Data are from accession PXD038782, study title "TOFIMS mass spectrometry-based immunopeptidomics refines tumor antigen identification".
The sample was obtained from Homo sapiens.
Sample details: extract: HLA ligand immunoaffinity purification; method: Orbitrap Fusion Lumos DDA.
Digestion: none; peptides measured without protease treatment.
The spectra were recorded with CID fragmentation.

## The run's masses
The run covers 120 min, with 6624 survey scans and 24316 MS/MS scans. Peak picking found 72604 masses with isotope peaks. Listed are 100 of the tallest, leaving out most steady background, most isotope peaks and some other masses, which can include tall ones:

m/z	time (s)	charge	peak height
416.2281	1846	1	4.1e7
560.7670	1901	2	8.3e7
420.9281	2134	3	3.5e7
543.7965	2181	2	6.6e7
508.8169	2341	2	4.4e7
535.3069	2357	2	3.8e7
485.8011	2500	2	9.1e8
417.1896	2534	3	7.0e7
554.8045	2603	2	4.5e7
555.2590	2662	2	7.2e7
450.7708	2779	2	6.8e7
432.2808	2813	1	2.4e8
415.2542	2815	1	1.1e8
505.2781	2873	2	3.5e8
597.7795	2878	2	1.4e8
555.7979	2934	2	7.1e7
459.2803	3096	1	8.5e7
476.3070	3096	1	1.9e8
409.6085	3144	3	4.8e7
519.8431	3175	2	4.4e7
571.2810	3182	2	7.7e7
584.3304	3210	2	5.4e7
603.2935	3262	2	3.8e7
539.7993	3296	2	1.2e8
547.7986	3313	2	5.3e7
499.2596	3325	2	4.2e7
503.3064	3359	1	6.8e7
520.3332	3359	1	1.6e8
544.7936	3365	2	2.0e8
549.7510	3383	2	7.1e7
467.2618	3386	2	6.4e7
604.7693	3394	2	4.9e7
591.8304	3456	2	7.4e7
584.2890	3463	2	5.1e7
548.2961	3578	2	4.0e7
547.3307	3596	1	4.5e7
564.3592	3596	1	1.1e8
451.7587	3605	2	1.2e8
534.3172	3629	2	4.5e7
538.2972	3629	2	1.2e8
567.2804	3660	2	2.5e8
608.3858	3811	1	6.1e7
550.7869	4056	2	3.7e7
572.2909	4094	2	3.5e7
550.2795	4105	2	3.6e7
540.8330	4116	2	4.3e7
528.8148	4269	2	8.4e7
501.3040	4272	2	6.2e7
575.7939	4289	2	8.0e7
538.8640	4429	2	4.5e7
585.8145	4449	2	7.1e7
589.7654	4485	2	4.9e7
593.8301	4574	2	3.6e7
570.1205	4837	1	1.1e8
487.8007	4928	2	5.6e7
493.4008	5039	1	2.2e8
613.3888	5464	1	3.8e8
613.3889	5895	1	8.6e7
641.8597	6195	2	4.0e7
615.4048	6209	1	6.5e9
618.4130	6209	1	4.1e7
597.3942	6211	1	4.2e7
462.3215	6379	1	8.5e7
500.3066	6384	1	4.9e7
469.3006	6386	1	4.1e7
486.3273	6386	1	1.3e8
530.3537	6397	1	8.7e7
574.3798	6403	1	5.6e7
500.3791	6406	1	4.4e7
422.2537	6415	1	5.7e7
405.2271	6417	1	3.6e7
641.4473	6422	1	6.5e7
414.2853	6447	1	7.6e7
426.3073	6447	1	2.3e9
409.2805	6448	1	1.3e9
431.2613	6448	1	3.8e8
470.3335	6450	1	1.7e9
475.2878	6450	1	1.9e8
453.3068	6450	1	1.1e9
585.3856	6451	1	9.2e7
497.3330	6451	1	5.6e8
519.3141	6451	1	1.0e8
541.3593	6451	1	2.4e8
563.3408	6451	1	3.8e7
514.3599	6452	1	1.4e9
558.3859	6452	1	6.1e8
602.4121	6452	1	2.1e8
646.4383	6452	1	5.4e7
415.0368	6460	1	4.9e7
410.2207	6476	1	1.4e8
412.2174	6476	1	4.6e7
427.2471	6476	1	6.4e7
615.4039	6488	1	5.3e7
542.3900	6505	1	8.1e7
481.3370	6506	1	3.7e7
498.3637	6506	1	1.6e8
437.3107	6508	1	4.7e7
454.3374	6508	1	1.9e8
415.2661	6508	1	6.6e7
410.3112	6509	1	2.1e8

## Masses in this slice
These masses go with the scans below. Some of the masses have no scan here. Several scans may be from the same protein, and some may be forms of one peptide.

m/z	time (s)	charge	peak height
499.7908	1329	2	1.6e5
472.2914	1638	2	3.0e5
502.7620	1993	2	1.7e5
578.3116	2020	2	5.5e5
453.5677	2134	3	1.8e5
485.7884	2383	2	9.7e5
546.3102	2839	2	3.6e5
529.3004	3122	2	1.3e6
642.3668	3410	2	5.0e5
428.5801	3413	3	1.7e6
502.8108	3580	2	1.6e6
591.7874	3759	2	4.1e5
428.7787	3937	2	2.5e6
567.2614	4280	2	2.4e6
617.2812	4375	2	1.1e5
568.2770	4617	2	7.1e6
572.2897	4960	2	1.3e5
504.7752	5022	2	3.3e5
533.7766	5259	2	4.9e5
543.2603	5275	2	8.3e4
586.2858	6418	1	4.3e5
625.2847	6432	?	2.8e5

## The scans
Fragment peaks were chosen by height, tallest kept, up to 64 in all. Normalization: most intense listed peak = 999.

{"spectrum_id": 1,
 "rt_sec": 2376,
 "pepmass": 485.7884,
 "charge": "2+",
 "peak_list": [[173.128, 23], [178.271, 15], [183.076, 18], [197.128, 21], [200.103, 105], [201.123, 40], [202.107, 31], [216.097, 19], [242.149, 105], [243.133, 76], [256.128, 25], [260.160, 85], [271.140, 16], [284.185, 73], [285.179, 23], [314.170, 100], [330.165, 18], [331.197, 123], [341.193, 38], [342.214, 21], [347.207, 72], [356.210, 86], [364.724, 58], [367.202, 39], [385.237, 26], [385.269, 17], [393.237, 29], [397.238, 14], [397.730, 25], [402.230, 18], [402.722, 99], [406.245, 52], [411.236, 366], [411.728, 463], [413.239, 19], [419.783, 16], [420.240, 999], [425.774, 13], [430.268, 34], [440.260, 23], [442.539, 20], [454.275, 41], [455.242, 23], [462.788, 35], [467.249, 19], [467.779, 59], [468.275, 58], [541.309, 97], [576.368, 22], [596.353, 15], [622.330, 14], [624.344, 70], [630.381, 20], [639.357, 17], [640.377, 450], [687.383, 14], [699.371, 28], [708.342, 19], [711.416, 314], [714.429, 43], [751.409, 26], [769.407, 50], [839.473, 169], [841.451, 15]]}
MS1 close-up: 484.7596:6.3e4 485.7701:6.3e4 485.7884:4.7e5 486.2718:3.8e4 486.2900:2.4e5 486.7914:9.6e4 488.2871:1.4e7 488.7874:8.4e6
Proposed peptides:
* SPRVTVAQL (confident)
Peak labels: b8^2 (420.240); b8-17^2 (411.728); b6 (640.377); b8-18^2 (411.236); b7 (711.416); b8 (839.473); y3 (331.197); int(AQ) (200.103); y2-18 (242.149); y3-17 (314.170); b5 (541.309); b7^2 (356.210); y2 (260.160); y2-17 (243.133); b7-18^2 (347.207); int(PRVT) (454.275); int(VT) (201.123); b3 (341.193); y4 (430.268); int(VT-28) (173.128); b4 (440.260); y6 (630.381); y4-17 (413.239)

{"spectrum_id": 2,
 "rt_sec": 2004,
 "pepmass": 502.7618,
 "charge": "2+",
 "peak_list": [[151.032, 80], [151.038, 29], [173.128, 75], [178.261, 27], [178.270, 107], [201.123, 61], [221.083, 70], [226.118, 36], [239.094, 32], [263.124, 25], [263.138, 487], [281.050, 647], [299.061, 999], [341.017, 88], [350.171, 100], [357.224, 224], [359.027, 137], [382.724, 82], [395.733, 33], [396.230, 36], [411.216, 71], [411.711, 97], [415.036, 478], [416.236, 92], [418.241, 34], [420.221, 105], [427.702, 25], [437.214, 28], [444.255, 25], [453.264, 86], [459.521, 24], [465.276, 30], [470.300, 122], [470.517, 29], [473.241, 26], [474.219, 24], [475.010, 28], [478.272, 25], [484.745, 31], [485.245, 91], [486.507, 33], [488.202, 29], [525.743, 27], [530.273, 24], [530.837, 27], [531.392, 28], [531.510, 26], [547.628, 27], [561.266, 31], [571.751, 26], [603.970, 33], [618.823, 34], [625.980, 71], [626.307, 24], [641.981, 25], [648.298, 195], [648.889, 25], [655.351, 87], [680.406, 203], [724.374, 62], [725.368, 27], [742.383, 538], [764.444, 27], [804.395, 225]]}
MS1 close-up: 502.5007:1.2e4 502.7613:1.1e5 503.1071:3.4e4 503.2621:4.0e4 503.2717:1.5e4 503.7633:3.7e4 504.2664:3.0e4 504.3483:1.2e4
Proposed peptides:
* TVRSPNSPF (confident)
Peak labels: b7 (742.383); y2 (263.138); y7 (804.395); b3 (357.224); y6 (648.298); b8^2 (420.221); y3 (350.171); b8-17^2 (411.711); b6 (655.351); a2 (173.128); b8-18^2 (411.216); b7-18 (724.374); b2 (201.123); y5 (561.266); b4 (444.255)

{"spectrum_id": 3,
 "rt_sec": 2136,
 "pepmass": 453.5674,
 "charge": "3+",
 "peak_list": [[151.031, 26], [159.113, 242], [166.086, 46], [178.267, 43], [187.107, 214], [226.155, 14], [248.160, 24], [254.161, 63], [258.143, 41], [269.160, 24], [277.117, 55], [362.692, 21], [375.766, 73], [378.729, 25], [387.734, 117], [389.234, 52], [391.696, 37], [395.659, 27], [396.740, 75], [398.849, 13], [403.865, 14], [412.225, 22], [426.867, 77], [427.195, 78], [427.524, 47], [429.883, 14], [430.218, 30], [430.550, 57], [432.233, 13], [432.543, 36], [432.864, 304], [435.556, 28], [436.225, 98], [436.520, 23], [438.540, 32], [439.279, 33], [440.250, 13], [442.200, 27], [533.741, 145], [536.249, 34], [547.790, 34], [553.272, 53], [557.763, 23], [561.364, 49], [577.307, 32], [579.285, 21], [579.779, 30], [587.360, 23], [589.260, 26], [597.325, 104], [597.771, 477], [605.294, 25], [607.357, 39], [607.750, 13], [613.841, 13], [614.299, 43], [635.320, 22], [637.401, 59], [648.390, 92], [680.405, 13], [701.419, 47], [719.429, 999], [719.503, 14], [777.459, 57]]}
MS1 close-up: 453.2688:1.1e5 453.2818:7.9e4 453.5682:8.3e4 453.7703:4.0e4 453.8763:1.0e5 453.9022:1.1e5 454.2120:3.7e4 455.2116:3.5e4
Proposed peptides:
* RPPPEFVRDVM(+15.99) (probable)
Peak labels: b10^2 (597.325); b2 (254.161); y9^2 (553.272); y6^2 (391.696); b9^2 (547.790); y4 (536.249); b5 (577.307); y5 (635.320); b7^2 (412.225); b6^2 (362.692); prec-64^3 (432.233)

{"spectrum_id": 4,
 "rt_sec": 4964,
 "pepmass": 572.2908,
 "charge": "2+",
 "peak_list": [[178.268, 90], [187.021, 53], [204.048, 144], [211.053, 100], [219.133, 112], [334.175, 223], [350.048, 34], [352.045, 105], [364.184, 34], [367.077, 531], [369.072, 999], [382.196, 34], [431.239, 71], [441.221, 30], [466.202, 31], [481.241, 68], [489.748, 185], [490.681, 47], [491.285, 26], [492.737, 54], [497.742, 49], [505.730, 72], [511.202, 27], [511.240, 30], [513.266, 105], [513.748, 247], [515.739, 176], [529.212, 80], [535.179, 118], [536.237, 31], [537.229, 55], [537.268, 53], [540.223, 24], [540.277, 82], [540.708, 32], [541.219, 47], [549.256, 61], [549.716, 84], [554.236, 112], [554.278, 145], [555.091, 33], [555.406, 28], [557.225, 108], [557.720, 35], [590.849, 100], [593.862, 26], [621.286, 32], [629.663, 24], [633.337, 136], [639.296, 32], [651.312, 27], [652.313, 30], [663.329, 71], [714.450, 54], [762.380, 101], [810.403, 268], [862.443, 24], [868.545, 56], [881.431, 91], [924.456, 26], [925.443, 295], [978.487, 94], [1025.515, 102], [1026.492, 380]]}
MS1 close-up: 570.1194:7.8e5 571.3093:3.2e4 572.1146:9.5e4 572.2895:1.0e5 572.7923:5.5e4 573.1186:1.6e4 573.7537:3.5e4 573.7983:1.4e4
Proposed peptides:
* FPFLQEYTV (confident)
Peak labels: b8 (1026.492); b7 (925.443); b5 (633.337); y2 (219.133); b6 (762.380); y8-18 (978.487); y7-18 (881.431); y3 (382.196); y3-18 (364.184); y5 (639.296); y5-18 (621.286); y4 (511.240)

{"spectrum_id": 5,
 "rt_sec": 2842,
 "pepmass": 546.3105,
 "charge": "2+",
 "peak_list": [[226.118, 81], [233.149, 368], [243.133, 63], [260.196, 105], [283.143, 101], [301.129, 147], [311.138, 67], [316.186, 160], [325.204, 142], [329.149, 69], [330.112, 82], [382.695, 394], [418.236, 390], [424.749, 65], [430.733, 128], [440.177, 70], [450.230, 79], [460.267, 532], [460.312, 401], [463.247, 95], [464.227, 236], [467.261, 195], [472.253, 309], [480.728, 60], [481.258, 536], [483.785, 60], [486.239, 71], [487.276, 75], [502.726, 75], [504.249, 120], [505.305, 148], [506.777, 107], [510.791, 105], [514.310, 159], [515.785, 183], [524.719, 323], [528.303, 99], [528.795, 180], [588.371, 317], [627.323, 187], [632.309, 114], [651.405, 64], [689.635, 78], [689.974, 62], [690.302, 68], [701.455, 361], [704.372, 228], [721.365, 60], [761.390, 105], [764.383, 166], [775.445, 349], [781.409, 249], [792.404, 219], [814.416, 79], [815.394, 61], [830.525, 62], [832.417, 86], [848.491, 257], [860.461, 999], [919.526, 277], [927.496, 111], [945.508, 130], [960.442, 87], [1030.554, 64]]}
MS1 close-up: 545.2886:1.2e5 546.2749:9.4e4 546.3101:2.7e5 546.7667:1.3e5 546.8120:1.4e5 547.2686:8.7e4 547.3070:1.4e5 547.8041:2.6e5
Proposed peptides:
* ATAM(+15.99)LQSLLK (confident)
Peak labels: y8^2 (460.267); y4 (460.312); y6 (701.455); y5 (588.371); y8 (919.526); y7 (848.491); prec-64^2 (514.310); b9 (945.508); b5 (504.249); b6 (632.309); b9-18 (927.496); y2 (260.196); y9^2 (510.791); b8 (832.417); b3-18 (226.118); b8-18 (814.416); b5-18 (486.239); y7^2 (424.749); b8-17 (815.394)

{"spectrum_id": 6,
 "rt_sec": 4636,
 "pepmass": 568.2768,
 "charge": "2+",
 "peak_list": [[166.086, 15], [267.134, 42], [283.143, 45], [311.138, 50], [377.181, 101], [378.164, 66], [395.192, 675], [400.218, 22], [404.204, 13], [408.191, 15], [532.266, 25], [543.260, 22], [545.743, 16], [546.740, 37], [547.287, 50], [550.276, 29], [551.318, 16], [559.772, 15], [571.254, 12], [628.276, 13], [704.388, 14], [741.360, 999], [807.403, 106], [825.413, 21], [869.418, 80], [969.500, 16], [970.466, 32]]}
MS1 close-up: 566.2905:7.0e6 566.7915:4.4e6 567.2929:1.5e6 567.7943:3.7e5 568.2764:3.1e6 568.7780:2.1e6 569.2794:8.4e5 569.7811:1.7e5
Proposed peptides:
* FYPYGLQTF (confident)
Peak labels: b6 (741.360); y3 (395.192); y7-18 (807.403); y3-18 (377.181); b7 (869.418); y3-17 (378.164); y5-18 (547.287); b2 (311.138); a2 (283.143); y2 (267.134); b8 (970.466); a4 (543.260); int(GLQT) (400.218); y7 (825.413); b3 (408.191); y1 (166.086); b5 (628.276); b4 (571.254)

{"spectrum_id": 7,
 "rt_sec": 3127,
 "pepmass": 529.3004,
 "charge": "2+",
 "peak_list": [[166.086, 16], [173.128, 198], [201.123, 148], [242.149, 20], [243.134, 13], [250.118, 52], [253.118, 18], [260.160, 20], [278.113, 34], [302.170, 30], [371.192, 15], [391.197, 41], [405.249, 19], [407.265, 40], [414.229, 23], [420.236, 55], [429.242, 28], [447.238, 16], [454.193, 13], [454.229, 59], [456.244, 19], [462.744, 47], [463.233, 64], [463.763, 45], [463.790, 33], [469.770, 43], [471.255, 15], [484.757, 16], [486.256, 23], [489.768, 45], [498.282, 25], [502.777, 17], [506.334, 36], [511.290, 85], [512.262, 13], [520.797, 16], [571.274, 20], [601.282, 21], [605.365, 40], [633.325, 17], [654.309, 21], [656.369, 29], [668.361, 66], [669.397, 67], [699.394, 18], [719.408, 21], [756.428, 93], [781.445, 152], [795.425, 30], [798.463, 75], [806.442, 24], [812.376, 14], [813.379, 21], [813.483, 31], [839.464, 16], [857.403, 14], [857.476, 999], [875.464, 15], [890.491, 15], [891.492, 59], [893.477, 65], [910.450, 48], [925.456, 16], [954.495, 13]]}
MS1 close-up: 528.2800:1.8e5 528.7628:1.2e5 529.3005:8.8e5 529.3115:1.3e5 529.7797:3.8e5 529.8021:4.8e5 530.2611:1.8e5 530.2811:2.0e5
Proposed peptides:
* TVTSYVFLK (confident)
Peak labels: y7 (857.476); a2 (173.128); b2 (201.123); y6 (756.428); y5 (669.397); b8-18 (893.477); y7-18^2 (420.236); y8-18^2 (469.770); y3 (407.265); y4 (506.334); b3 (302.170); y7^2 (429.242); b6-18 (633.325); y7-18 (839.464); b4-18 (371.192)
Further peaks fit a co-eluting peptide: NYIKSLSSF, charge 2, m/z 529.78; its peaks: y1 (166.086); y2 (253.118); b2 (278.113); b3 (391.197); y6 (668.361); b6 (719.408); y7 (781.445); b7 (806.442)

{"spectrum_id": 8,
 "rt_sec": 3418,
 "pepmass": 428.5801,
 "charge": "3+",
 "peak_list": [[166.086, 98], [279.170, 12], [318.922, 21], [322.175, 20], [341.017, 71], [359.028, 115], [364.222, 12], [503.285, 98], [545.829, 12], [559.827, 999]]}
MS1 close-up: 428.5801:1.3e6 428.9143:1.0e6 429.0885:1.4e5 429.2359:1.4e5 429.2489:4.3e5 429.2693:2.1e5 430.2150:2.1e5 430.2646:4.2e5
Proposed peptides:
* YPRGVRYILF (possible)
Peak labels: b9^2 (559.827); y1 (166.086); b8^2 (503.285); y2 (279.170)

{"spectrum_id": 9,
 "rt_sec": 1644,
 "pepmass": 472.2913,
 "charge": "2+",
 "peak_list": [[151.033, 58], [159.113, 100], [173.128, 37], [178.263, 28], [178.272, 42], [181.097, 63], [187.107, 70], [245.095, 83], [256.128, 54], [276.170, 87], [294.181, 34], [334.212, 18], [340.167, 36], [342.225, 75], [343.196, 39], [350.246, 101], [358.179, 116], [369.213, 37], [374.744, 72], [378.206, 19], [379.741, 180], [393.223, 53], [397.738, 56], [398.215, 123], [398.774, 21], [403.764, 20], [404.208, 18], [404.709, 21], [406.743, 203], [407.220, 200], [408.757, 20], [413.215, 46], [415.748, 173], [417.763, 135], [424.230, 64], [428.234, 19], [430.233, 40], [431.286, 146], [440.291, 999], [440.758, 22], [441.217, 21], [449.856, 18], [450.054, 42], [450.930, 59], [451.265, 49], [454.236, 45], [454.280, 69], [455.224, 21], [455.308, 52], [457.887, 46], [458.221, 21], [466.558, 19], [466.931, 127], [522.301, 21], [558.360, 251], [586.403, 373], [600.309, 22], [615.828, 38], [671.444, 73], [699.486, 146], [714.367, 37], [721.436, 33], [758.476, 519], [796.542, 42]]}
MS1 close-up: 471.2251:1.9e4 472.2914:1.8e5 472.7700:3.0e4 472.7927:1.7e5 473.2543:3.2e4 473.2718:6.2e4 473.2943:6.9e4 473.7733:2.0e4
Proposed peptides:
* M(+15.99)PIIGRKI (confident)
Peak labels: prec-64^2 (440.291); y5 (586.403); b7^2 (406.743); y6 (699.486); b3 (358.179); y6^2 (350.246); b2 (245.095); int(GRK) (342.225); b2-64 (181.097); b7-18^2 (397.738); y4-18 (455.308); y7 (796.542); b3-18 (340.167); b3-64 (294.181); y7^2 (398.774)

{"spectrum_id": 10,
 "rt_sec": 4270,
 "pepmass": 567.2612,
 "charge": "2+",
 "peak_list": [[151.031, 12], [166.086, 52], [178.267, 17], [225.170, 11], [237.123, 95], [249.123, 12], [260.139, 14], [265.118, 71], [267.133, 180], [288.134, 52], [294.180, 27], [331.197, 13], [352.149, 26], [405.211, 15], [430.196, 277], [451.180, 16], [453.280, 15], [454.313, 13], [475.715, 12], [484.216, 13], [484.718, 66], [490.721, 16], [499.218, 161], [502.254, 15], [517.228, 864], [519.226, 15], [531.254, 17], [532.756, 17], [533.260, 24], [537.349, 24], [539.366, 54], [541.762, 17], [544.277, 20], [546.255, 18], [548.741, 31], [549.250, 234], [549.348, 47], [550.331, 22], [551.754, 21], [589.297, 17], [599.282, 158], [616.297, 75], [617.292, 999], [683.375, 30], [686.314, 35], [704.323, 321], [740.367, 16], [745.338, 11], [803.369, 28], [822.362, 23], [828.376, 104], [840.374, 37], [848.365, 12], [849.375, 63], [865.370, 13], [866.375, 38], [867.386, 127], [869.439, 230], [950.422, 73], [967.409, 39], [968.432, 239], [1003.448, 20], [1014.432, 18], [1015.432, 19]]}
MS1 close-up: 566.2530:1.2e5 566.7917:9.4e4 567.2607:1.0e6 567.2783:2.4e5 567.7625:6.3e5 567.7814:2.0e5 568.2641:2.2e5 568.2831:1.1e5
Proposed peptides:
* TWTEVSYTF (confident)
Peak labels: b5 (617.292); y4 (517.228); b6 (704.323); y3 (430.196); b8 (968.432); y2 (267.133); y4-18 (499.218); b5-18 (599.282); b7 (867.386); y7-18 (828.376); y5 (616.297); b8-18 (950.422); b7-18 (849.375); b2 (288.134); y1 (166.086); b6-18 (686.314); int(SYT) (352.149); a5 (589.297); a2 (260.139); y2-18 (249.123); y6 (745.338)
Further peaks fit a co-eluting peptide: TYGEIFEKF, charge 2, m/z 567.28; its peaks: b2 (265.118); y2 (294.180); b4 (451.180); y5 (683.375); b7 (840.374); y7 (869.439)

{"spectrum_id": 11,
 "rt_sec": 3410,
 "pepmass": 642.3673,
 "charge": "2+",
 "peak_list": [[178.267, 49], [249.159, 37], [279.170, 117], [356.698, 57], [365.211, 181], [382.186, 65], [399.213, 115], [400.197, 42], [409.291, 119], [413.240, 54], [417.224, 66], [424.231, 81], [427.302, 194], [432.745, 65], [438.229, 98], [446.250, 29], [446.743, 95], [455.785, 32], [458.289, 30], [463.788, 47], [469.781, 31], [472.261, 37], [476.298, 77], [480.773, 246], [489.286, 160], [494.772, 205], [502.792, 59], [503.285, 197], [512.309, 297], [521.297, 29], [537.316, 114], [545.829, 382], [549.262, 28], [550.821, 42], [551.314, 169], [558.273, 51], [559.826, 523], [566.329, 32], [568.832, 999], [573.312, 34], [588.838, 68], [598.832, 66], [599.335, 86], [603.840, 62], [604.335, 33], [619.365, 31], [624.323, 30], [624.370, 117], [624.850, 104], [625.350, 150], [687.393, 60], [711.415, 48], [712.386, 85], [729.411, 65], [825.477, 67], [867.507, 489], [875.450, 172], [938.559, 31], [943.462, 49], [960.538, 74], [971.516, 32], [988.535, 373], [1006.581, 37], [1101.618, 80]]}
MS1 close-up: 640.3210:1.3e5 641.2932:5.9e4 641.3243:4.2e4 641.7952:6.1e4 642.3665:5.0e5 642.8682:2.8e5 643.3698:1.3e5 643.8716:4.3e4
Proposed peptides:
* YPRGVRYILF (confident)
Peak labels: b9^2 (559.826); y7 (867.507); b8-17 (988.535); y8^2 (512.309); b8-17^2 (494.772); b8^2 (503.285); b6^2 (365.211); b7-17 (875.450); b9-17^2 (551.314); y2 (279.170); b3-18 (399.213); b7-17^2 (438.229); b7^2 (446.743); b6-17 (712.386); b9-17 (1101.618); b3 (417.224); b6 (729.411); b6-17^2 (356.698); y5 (711.415); b3-17 (400.197); b9-18^2 (550.821); y8-17 (1006.581); b5 (573.312)

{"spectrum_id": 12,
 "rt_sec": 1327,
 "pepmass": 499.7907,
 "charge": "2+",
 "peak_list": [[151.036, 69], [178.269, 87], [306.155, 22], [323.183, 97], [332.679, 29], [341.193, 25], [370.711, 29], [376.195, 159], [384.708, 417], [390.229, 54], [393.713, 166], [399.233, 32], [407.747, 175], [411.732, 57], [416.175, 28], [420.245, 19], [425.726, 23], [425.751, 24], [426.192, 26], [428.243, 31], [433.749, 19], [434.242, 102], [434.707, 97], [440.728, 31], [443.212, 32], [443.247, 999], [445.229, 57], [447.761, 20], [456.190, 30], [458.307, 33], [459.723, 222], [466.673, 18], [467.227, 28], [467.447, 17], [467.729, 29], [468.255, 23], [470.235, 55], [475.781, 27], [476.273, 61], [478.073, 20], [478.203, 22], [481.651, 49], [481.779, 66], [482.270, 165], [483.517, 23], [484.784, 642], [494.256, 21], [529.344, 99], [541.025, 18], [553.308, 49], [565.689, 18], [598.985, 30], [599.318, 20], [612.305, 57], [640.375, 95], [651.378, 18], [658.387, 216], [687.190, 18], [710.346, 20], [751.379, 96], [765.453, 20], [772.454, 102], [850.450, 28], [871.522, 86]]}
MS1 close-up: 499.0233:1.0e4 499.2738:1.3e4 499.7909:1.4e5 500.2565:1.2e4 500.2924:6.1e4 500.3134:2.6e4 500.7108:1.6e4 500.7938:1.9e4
Proposed peptides:
* SPREAARVL (confident)
Peak labels: b7^2 (384.708); y6 (658.387); y7^2 (407.747); b7-17^2 (376.195); b8^2 (434.242); y5 (529.344); b3-18 (323.183); b7-17 (751.379); y6-18 (640.375); b6 (612.305); b4 (470.235); y4 (458.307); y7-17^2 (399.233); b8-17 (850.450); b3 (341.193); b8-17^2 (425.726); y8-17^2 (447.761)

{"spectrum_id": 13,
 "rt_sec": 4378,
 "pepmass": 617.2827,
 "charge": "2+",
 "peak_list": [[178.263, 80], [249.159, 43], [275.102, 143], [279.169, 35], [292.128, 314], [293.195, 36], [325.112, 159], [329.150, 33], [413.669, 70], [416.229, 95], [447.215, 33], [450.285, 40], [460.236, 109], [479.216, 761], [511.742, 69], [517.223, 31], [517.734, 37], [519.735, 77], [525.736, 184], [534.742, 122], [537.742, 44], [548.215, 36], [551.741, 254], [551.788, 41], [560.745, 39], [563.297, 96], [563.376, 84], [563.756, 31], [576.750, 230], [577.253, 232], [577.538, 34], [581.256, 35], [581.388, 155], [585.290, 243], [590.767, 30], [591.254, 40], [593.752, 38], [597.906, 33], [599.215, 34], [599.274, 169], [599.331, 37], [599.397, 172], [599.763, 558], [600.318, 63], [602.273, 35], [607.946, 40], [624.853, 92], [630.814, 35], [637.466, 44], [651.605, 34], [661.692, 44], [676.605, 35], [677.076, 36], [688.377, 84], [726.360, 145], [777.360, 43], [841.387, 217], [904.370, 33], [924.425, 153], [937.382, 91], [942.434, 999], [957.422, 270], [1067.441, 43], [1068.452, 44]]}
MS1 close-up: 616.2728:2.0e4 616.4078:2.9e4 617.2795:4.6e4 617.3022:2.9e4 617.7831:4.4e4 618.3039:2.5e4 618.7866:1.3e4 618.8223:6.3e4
Proposed peptides:
* YQTDYFHLF (confident)
Peak labels: y7 (942.434); b2 (292.128); y6 (841.387); b8-18^2 (525.736); y7-18 (924.425); y5 (726.360); b2-17 (275.102); b8^2 (534.742); y4 (563.297); y3 (416.229); b7-18 (937.382); y2 (279.169)

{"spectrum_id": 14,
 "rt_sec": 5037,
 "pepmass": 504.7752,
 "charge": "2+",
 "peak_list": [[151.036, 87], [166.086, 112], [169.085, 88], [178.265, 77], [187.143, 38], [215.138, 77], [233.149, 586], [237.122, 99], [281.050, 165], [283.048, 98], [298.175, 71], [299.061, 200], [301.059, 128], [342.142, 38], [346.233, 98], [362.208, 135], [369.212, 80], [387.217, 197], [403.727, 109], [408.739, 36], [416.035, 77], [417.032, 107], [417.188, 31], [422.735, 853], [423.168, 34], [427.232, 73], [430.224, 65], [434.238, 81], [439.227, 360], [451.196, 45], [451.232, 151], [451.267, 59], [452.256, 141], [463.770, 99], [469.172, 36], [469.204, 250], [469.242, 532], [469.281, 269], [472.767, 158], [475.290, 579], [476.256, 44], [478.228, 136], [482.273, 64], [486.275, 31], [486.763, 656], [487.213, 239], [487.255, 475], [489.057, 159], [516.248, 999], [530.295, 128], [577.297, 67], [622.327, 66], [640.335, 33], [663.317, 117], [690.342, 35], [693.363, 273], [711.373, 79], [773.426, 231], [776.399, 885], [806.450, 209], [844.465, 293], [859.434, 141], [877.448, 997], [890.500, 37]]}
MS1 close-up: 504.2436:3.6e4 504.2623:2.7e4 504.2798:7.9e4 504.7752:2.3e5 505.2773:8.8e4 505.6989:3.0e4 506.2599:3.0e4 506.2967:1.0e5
Proposed peptides:
* SPIAM(+15.99)FLTI (confident)
Peak labels: b5 (516.248); b8 (877.448); b7 (776.399); y2 (233.149); y4-18 (475.290); y6-18 (693.363); y7-18 (806.450); b8-18 (859.434); int(FLT) (362.208); b6 (663.317); y3 (346.233); b4 (369.212); y6 (711.373); y2-18 (215.138); b3 (298.175); y5-18 (622.327); y5 (640.335)

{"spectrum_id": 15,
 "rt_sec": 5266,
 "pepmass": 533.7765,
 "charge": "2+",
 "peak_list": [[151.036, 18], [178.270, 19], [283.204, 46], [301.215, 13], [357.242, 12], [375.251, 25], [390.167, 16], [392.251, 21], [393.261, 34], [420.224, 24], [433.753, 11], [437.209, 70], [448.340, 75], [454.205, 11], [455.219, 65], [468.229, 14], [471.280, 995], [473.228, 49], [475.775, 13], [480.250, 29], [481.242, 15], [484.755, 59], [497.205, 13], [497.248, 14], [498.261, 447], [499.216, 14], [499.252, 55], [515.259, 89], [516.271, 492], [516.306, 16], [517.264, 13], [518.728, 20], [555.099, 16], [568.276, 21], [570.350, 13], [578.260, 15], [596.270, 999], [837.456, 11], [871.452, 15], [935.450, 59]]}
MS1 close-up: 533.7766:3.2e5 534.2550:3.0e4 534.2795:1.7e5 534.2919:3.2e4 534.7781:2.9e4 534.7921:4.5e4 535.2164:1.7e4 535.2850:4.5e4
Proposed peptides:
* AYFDVPELI (probable)
Peak labels: b5 (596.270); y4 (471.280); b8 (935.450); a5 (568.276); b5-18 (578.260); b4 (497.205); y5 (570.350)

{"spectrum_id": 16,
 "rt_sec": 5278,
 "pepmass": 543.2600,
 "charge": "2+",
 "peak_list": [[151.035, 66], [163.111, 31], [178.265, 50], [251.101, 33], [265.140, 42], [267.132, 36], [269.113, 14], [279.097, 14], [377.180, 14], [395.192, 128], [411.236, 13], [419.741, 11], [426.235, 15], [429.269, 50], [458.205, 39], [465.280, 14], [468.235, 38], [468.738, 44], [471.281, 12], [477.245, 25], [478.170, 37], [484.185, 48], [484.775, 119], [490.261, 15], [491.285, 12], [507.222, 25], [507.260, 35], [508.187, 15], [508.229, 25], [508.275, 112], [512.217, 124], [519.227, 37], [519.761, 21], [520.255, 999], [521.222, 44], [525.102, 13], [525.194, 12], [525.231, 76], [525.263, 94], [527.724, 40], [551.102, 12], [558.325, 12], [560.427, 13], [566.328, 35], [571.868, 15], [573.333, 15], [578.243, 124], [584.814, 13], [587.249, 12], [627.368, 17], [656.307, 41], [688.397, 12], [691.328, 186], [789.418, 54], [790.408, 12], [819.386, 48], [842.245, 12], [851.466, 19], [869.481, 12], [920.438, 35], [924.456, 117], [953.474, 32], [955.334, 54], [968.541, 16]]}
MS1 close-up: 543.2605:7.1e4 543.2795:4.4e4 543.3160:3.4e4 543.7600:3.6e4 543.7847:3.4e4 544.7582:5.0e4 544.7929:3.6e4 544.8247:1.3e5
Proposed peptides:
* DYADLLQTF (confident)
Peak labels: b6 (691.328); y3 (395.192); b5 (578.243); y4 (508.275); y7-18 (789.418); b7 (819.386); y2 (267.132); b8 (920.438); a2 (251.101); y4-18 (490.261); y3-18 (377.180); b2 (279.097)

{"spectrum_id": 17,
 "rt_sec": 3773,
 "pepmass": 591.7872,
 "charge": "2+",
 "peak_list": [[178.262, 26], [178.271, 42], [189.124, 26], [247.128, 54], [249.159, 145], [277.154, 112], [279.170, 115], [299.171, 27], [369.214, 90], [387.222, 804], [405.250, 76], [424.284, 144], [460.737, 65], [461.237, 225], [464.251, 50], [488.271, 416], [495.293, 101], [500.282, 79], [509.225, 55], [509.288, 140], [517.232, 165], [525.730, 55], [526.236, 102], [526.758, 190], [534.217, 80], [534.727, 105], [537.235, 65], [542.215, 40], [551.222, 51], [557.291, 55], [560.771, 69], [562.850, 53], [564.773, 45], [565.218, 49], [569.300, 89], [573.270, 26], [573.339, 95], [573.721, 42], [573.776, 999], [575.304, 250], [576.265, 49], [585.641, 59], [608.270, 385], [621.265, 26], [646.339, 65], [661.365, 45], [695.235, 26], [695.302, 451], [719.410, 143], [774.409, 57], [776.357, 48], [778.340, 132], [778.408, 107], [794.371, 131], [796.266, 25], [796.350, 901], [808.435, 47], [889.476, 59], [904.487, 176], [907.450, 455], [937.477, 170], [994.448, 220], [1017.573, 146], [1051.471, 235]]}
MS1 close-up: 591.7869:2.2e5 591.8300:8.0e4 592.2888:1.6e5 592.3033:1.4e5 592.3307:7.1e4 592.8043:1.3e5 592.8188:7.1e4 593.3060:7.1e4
Proposed peptides:
* FPYEASTPTGI (confident)
Peak labels: b7 (796.350); y4 (387.222); b6 (695.302); y5 (488.271); b5 (608.270); y6 (575.304); b10 (1051.471); b9 (994.448); b7-18 (778.340); y4-18 (369.214); y7 (646.339); b4 (537.235); y6-18 (557.291); y2 (189.124)
Further peaks fit a co-eluting peptide: IYIDRFEDL, charge 2, m/z 592.30; its peaks: y2 (247.128); b2 (277.154); b5 (661.365); y6 (794.371); b6 (808.435); y7 (907.450); b7 (937.477)

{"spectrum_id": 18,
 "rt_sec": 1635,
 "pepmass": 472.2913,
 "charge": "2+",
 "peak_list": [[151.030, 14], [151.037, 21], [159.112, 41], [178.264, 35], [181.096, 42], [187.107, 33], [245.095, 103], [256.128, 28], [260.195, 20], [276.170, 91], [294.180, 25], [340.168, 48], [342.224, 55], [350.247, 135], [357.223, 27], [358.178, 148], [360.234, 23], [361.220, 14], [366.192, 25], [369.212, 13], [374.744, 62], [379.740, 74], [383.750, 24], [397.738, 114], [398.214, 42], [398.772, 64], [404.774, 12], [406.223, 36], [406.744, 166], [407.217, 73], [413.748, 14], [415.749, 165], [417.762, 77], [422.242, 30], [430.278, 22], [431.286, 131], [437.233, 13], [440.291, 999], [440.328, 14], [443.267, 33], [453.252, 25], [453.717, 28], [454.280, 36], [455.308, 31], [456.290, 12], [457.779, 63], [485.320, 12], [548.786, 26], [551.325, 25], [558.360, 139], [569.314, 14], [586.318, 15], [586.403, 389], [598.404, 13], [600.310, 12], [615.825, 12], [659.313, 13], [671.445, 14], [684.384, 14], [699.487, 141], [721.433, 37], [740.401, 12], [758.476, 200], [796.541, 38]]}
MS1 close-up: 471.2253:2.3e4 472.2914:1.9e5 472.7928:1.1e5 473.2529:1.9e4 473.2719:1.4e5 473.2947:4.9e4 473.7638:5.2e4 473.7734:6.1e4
The same precursor as scan 9 and at about the same time. The peaks in common include scan 9's b2, b3, b7^2, y5, y6, y6^2, y7 and y7^2.
Proposed peptides:
* M(+15.99)PIIGRKI (confident)
Peak labels: prec-64^2 (440.291); y5 (586.403); b7^2 (406.744); b3 (358.178); y6 (699.487); y6^2 (350.247); b7-18^2 (397.738); b2 (245.095); y7^2 (398.772); int(GRK) (342.224); b3-18 (340.168); b2-64 (181.096); y7 (796.541); y4-18 (455.308); b3-64 (294.180); b4-18 (453.252); y2 (260.195); b6 (684.384); y4-17 (456.290)

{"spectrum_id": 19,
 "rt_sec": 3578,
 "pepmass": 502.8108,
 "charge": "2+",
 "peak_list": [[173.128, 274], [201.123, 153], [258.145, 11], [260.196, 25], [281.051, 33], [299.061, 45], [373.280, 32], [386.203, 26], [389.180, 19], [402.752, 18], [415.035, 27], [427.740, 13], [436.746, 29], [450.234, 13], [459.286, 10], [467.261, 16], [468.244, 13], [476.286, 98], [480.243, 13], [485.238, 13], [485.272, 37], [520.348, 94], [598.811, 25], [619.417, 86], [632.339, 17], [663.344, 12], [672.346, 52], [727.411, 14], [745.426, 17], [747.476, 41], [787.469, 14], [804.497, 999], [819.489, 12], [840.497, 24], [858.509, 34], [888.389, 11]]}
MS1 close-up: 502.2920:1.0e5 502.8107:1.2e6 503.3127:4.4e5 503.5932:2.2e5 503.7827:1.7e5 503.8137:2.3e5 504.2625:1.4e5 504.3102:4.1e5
Proposed peptides:
* SIGQVFLLK (confident)
Peak labels: y7 (804.497); a2 (173.128); b2 (201.123); y4 (520.348); y5 (619.417); y6 (747.476); b5 (485.272); b8 (858.509); y3 (373.280); b4 (386.203); y2 (260.196); b8-18 (840.497); y7^2 (402.752); b7 (745.426); b6 (632.339); b5-18 (467.261); b7-18 (727.411); y7-17 (787.469); b5-17 (468.244); b3 (258.145)

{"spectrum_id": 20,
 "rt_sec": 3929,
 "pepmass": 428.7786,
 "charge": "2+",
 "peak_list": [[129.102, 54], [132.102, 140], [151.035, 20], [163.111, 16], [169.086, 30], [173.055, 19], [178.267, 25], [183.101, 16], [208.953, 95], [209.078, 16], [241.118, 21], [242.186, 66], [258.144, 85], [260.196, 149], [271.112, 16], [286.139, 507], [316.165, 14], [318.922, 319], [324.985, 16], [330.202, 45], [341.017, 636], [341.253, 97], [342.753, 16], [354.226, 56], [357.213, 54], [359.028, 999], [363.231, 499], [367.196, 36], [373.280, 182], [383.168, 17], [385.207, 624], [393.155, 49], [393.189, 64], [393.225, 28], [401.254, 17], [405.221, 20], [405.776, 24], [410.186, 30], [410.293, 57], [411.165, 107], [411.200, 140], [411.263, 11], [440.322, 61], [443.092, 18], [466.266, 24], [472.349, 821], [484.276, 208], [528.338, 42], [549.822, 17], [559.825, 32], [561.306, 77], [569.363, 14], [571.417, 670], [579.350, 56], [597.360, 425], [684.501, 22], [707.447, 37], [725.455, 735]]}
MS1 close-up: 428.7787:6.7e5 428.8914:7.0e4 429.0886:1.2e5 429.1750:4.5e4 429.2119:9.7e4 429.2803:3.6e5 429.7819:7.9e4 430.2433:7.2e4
Proposed peptides:
* DGLVVLKI (confident)
Peak labels: y4 (472.349); b7 (725.455); y5 (571.417); b4 (385.207); b3 (286.139); b7^2 (363.231); b6 (597.360); b5 (484.276); y3 (373.280); y2 (260.196); y1 (132.102); int(VLK) (341.253); a3 (258.144); y2-18 (242.186); int(VVLK) (440.322); b6-18 (579.350); b7-18^2 (354.226); a4 (357.213); b7-18 (707.447); b4-18 (367.196); b5-18 (466.266); y6 (684.501); b2 (173.055); y6^2 (342.753); a6 (569.363)

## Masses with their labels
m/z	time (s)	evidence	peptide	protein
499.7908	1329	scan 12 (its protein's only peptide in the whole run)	SPREAARVL	TYSND1 (rests on one peptide)
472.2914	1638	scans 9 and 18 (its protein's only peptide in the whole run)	M(+15.99)PIIGRKI	SGPL1 (rests on one peptide)
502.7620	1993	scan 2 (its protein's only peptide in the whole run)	TVRSPNSPF	DCLK1 (rests on one peptide)
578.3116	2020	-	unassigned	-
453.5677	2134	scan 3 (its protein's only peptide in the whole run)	RPPPEFVRDVM(+15.99)	PRKRIP1 (rests on one peptide)
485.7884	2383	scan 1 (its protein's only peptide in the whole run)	SPRVTVAQL	FAM86B1 (or a close relative) (rests on one peptide)
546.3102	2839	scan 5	ATAM(+15.99)LQSLLK	MYO6
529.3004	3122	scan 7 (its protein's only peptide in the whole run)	TVTSYVFLK	ABCB6 (rests on one peptide)
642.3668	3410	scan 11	YPRGVRYILF	FBXO6
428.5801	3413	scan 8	YPRGVRYILF (uncertain)	FBXO6, if the peptide is right
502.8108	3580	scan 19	SIGQVFLLK	TMED7
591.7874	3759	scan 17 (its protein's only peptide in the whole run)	FPYEASTPTGI	TMPO (rests on one peptide)
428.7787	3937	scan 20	DGLVVLKI	EIF3H
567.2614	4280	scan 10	TWTEVSYTF	FBXO6
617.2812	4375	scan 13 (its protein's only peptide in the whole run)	YQTDYFHLF	TBC1D16 (rests on one peptide)
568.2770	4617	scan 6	FYPYGLQTF	SUN2
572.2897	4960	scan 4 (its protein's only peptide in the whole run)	FPFLQEYTV	GSTA4 (rests on one peptide)
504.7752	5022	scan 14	SPIAM(+15.99)FLTI	SEC23IP
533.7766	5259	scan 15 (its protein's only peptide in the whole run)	AYFDVPELI	CLIP4 (rests on one peptide)
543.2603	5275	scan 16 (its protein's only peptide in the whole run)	DYADLLQTF	TG (rests on one peptide)
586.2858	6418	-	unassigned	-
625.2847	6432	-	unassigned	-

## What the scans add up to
- Scans 10 and 11: 2 peptides of F-box only protein 6 (FBXO6, Q9NRD1). These scans cover residues 212-220 and 223-232 of its 293 residues. Scan 8 may belong here too.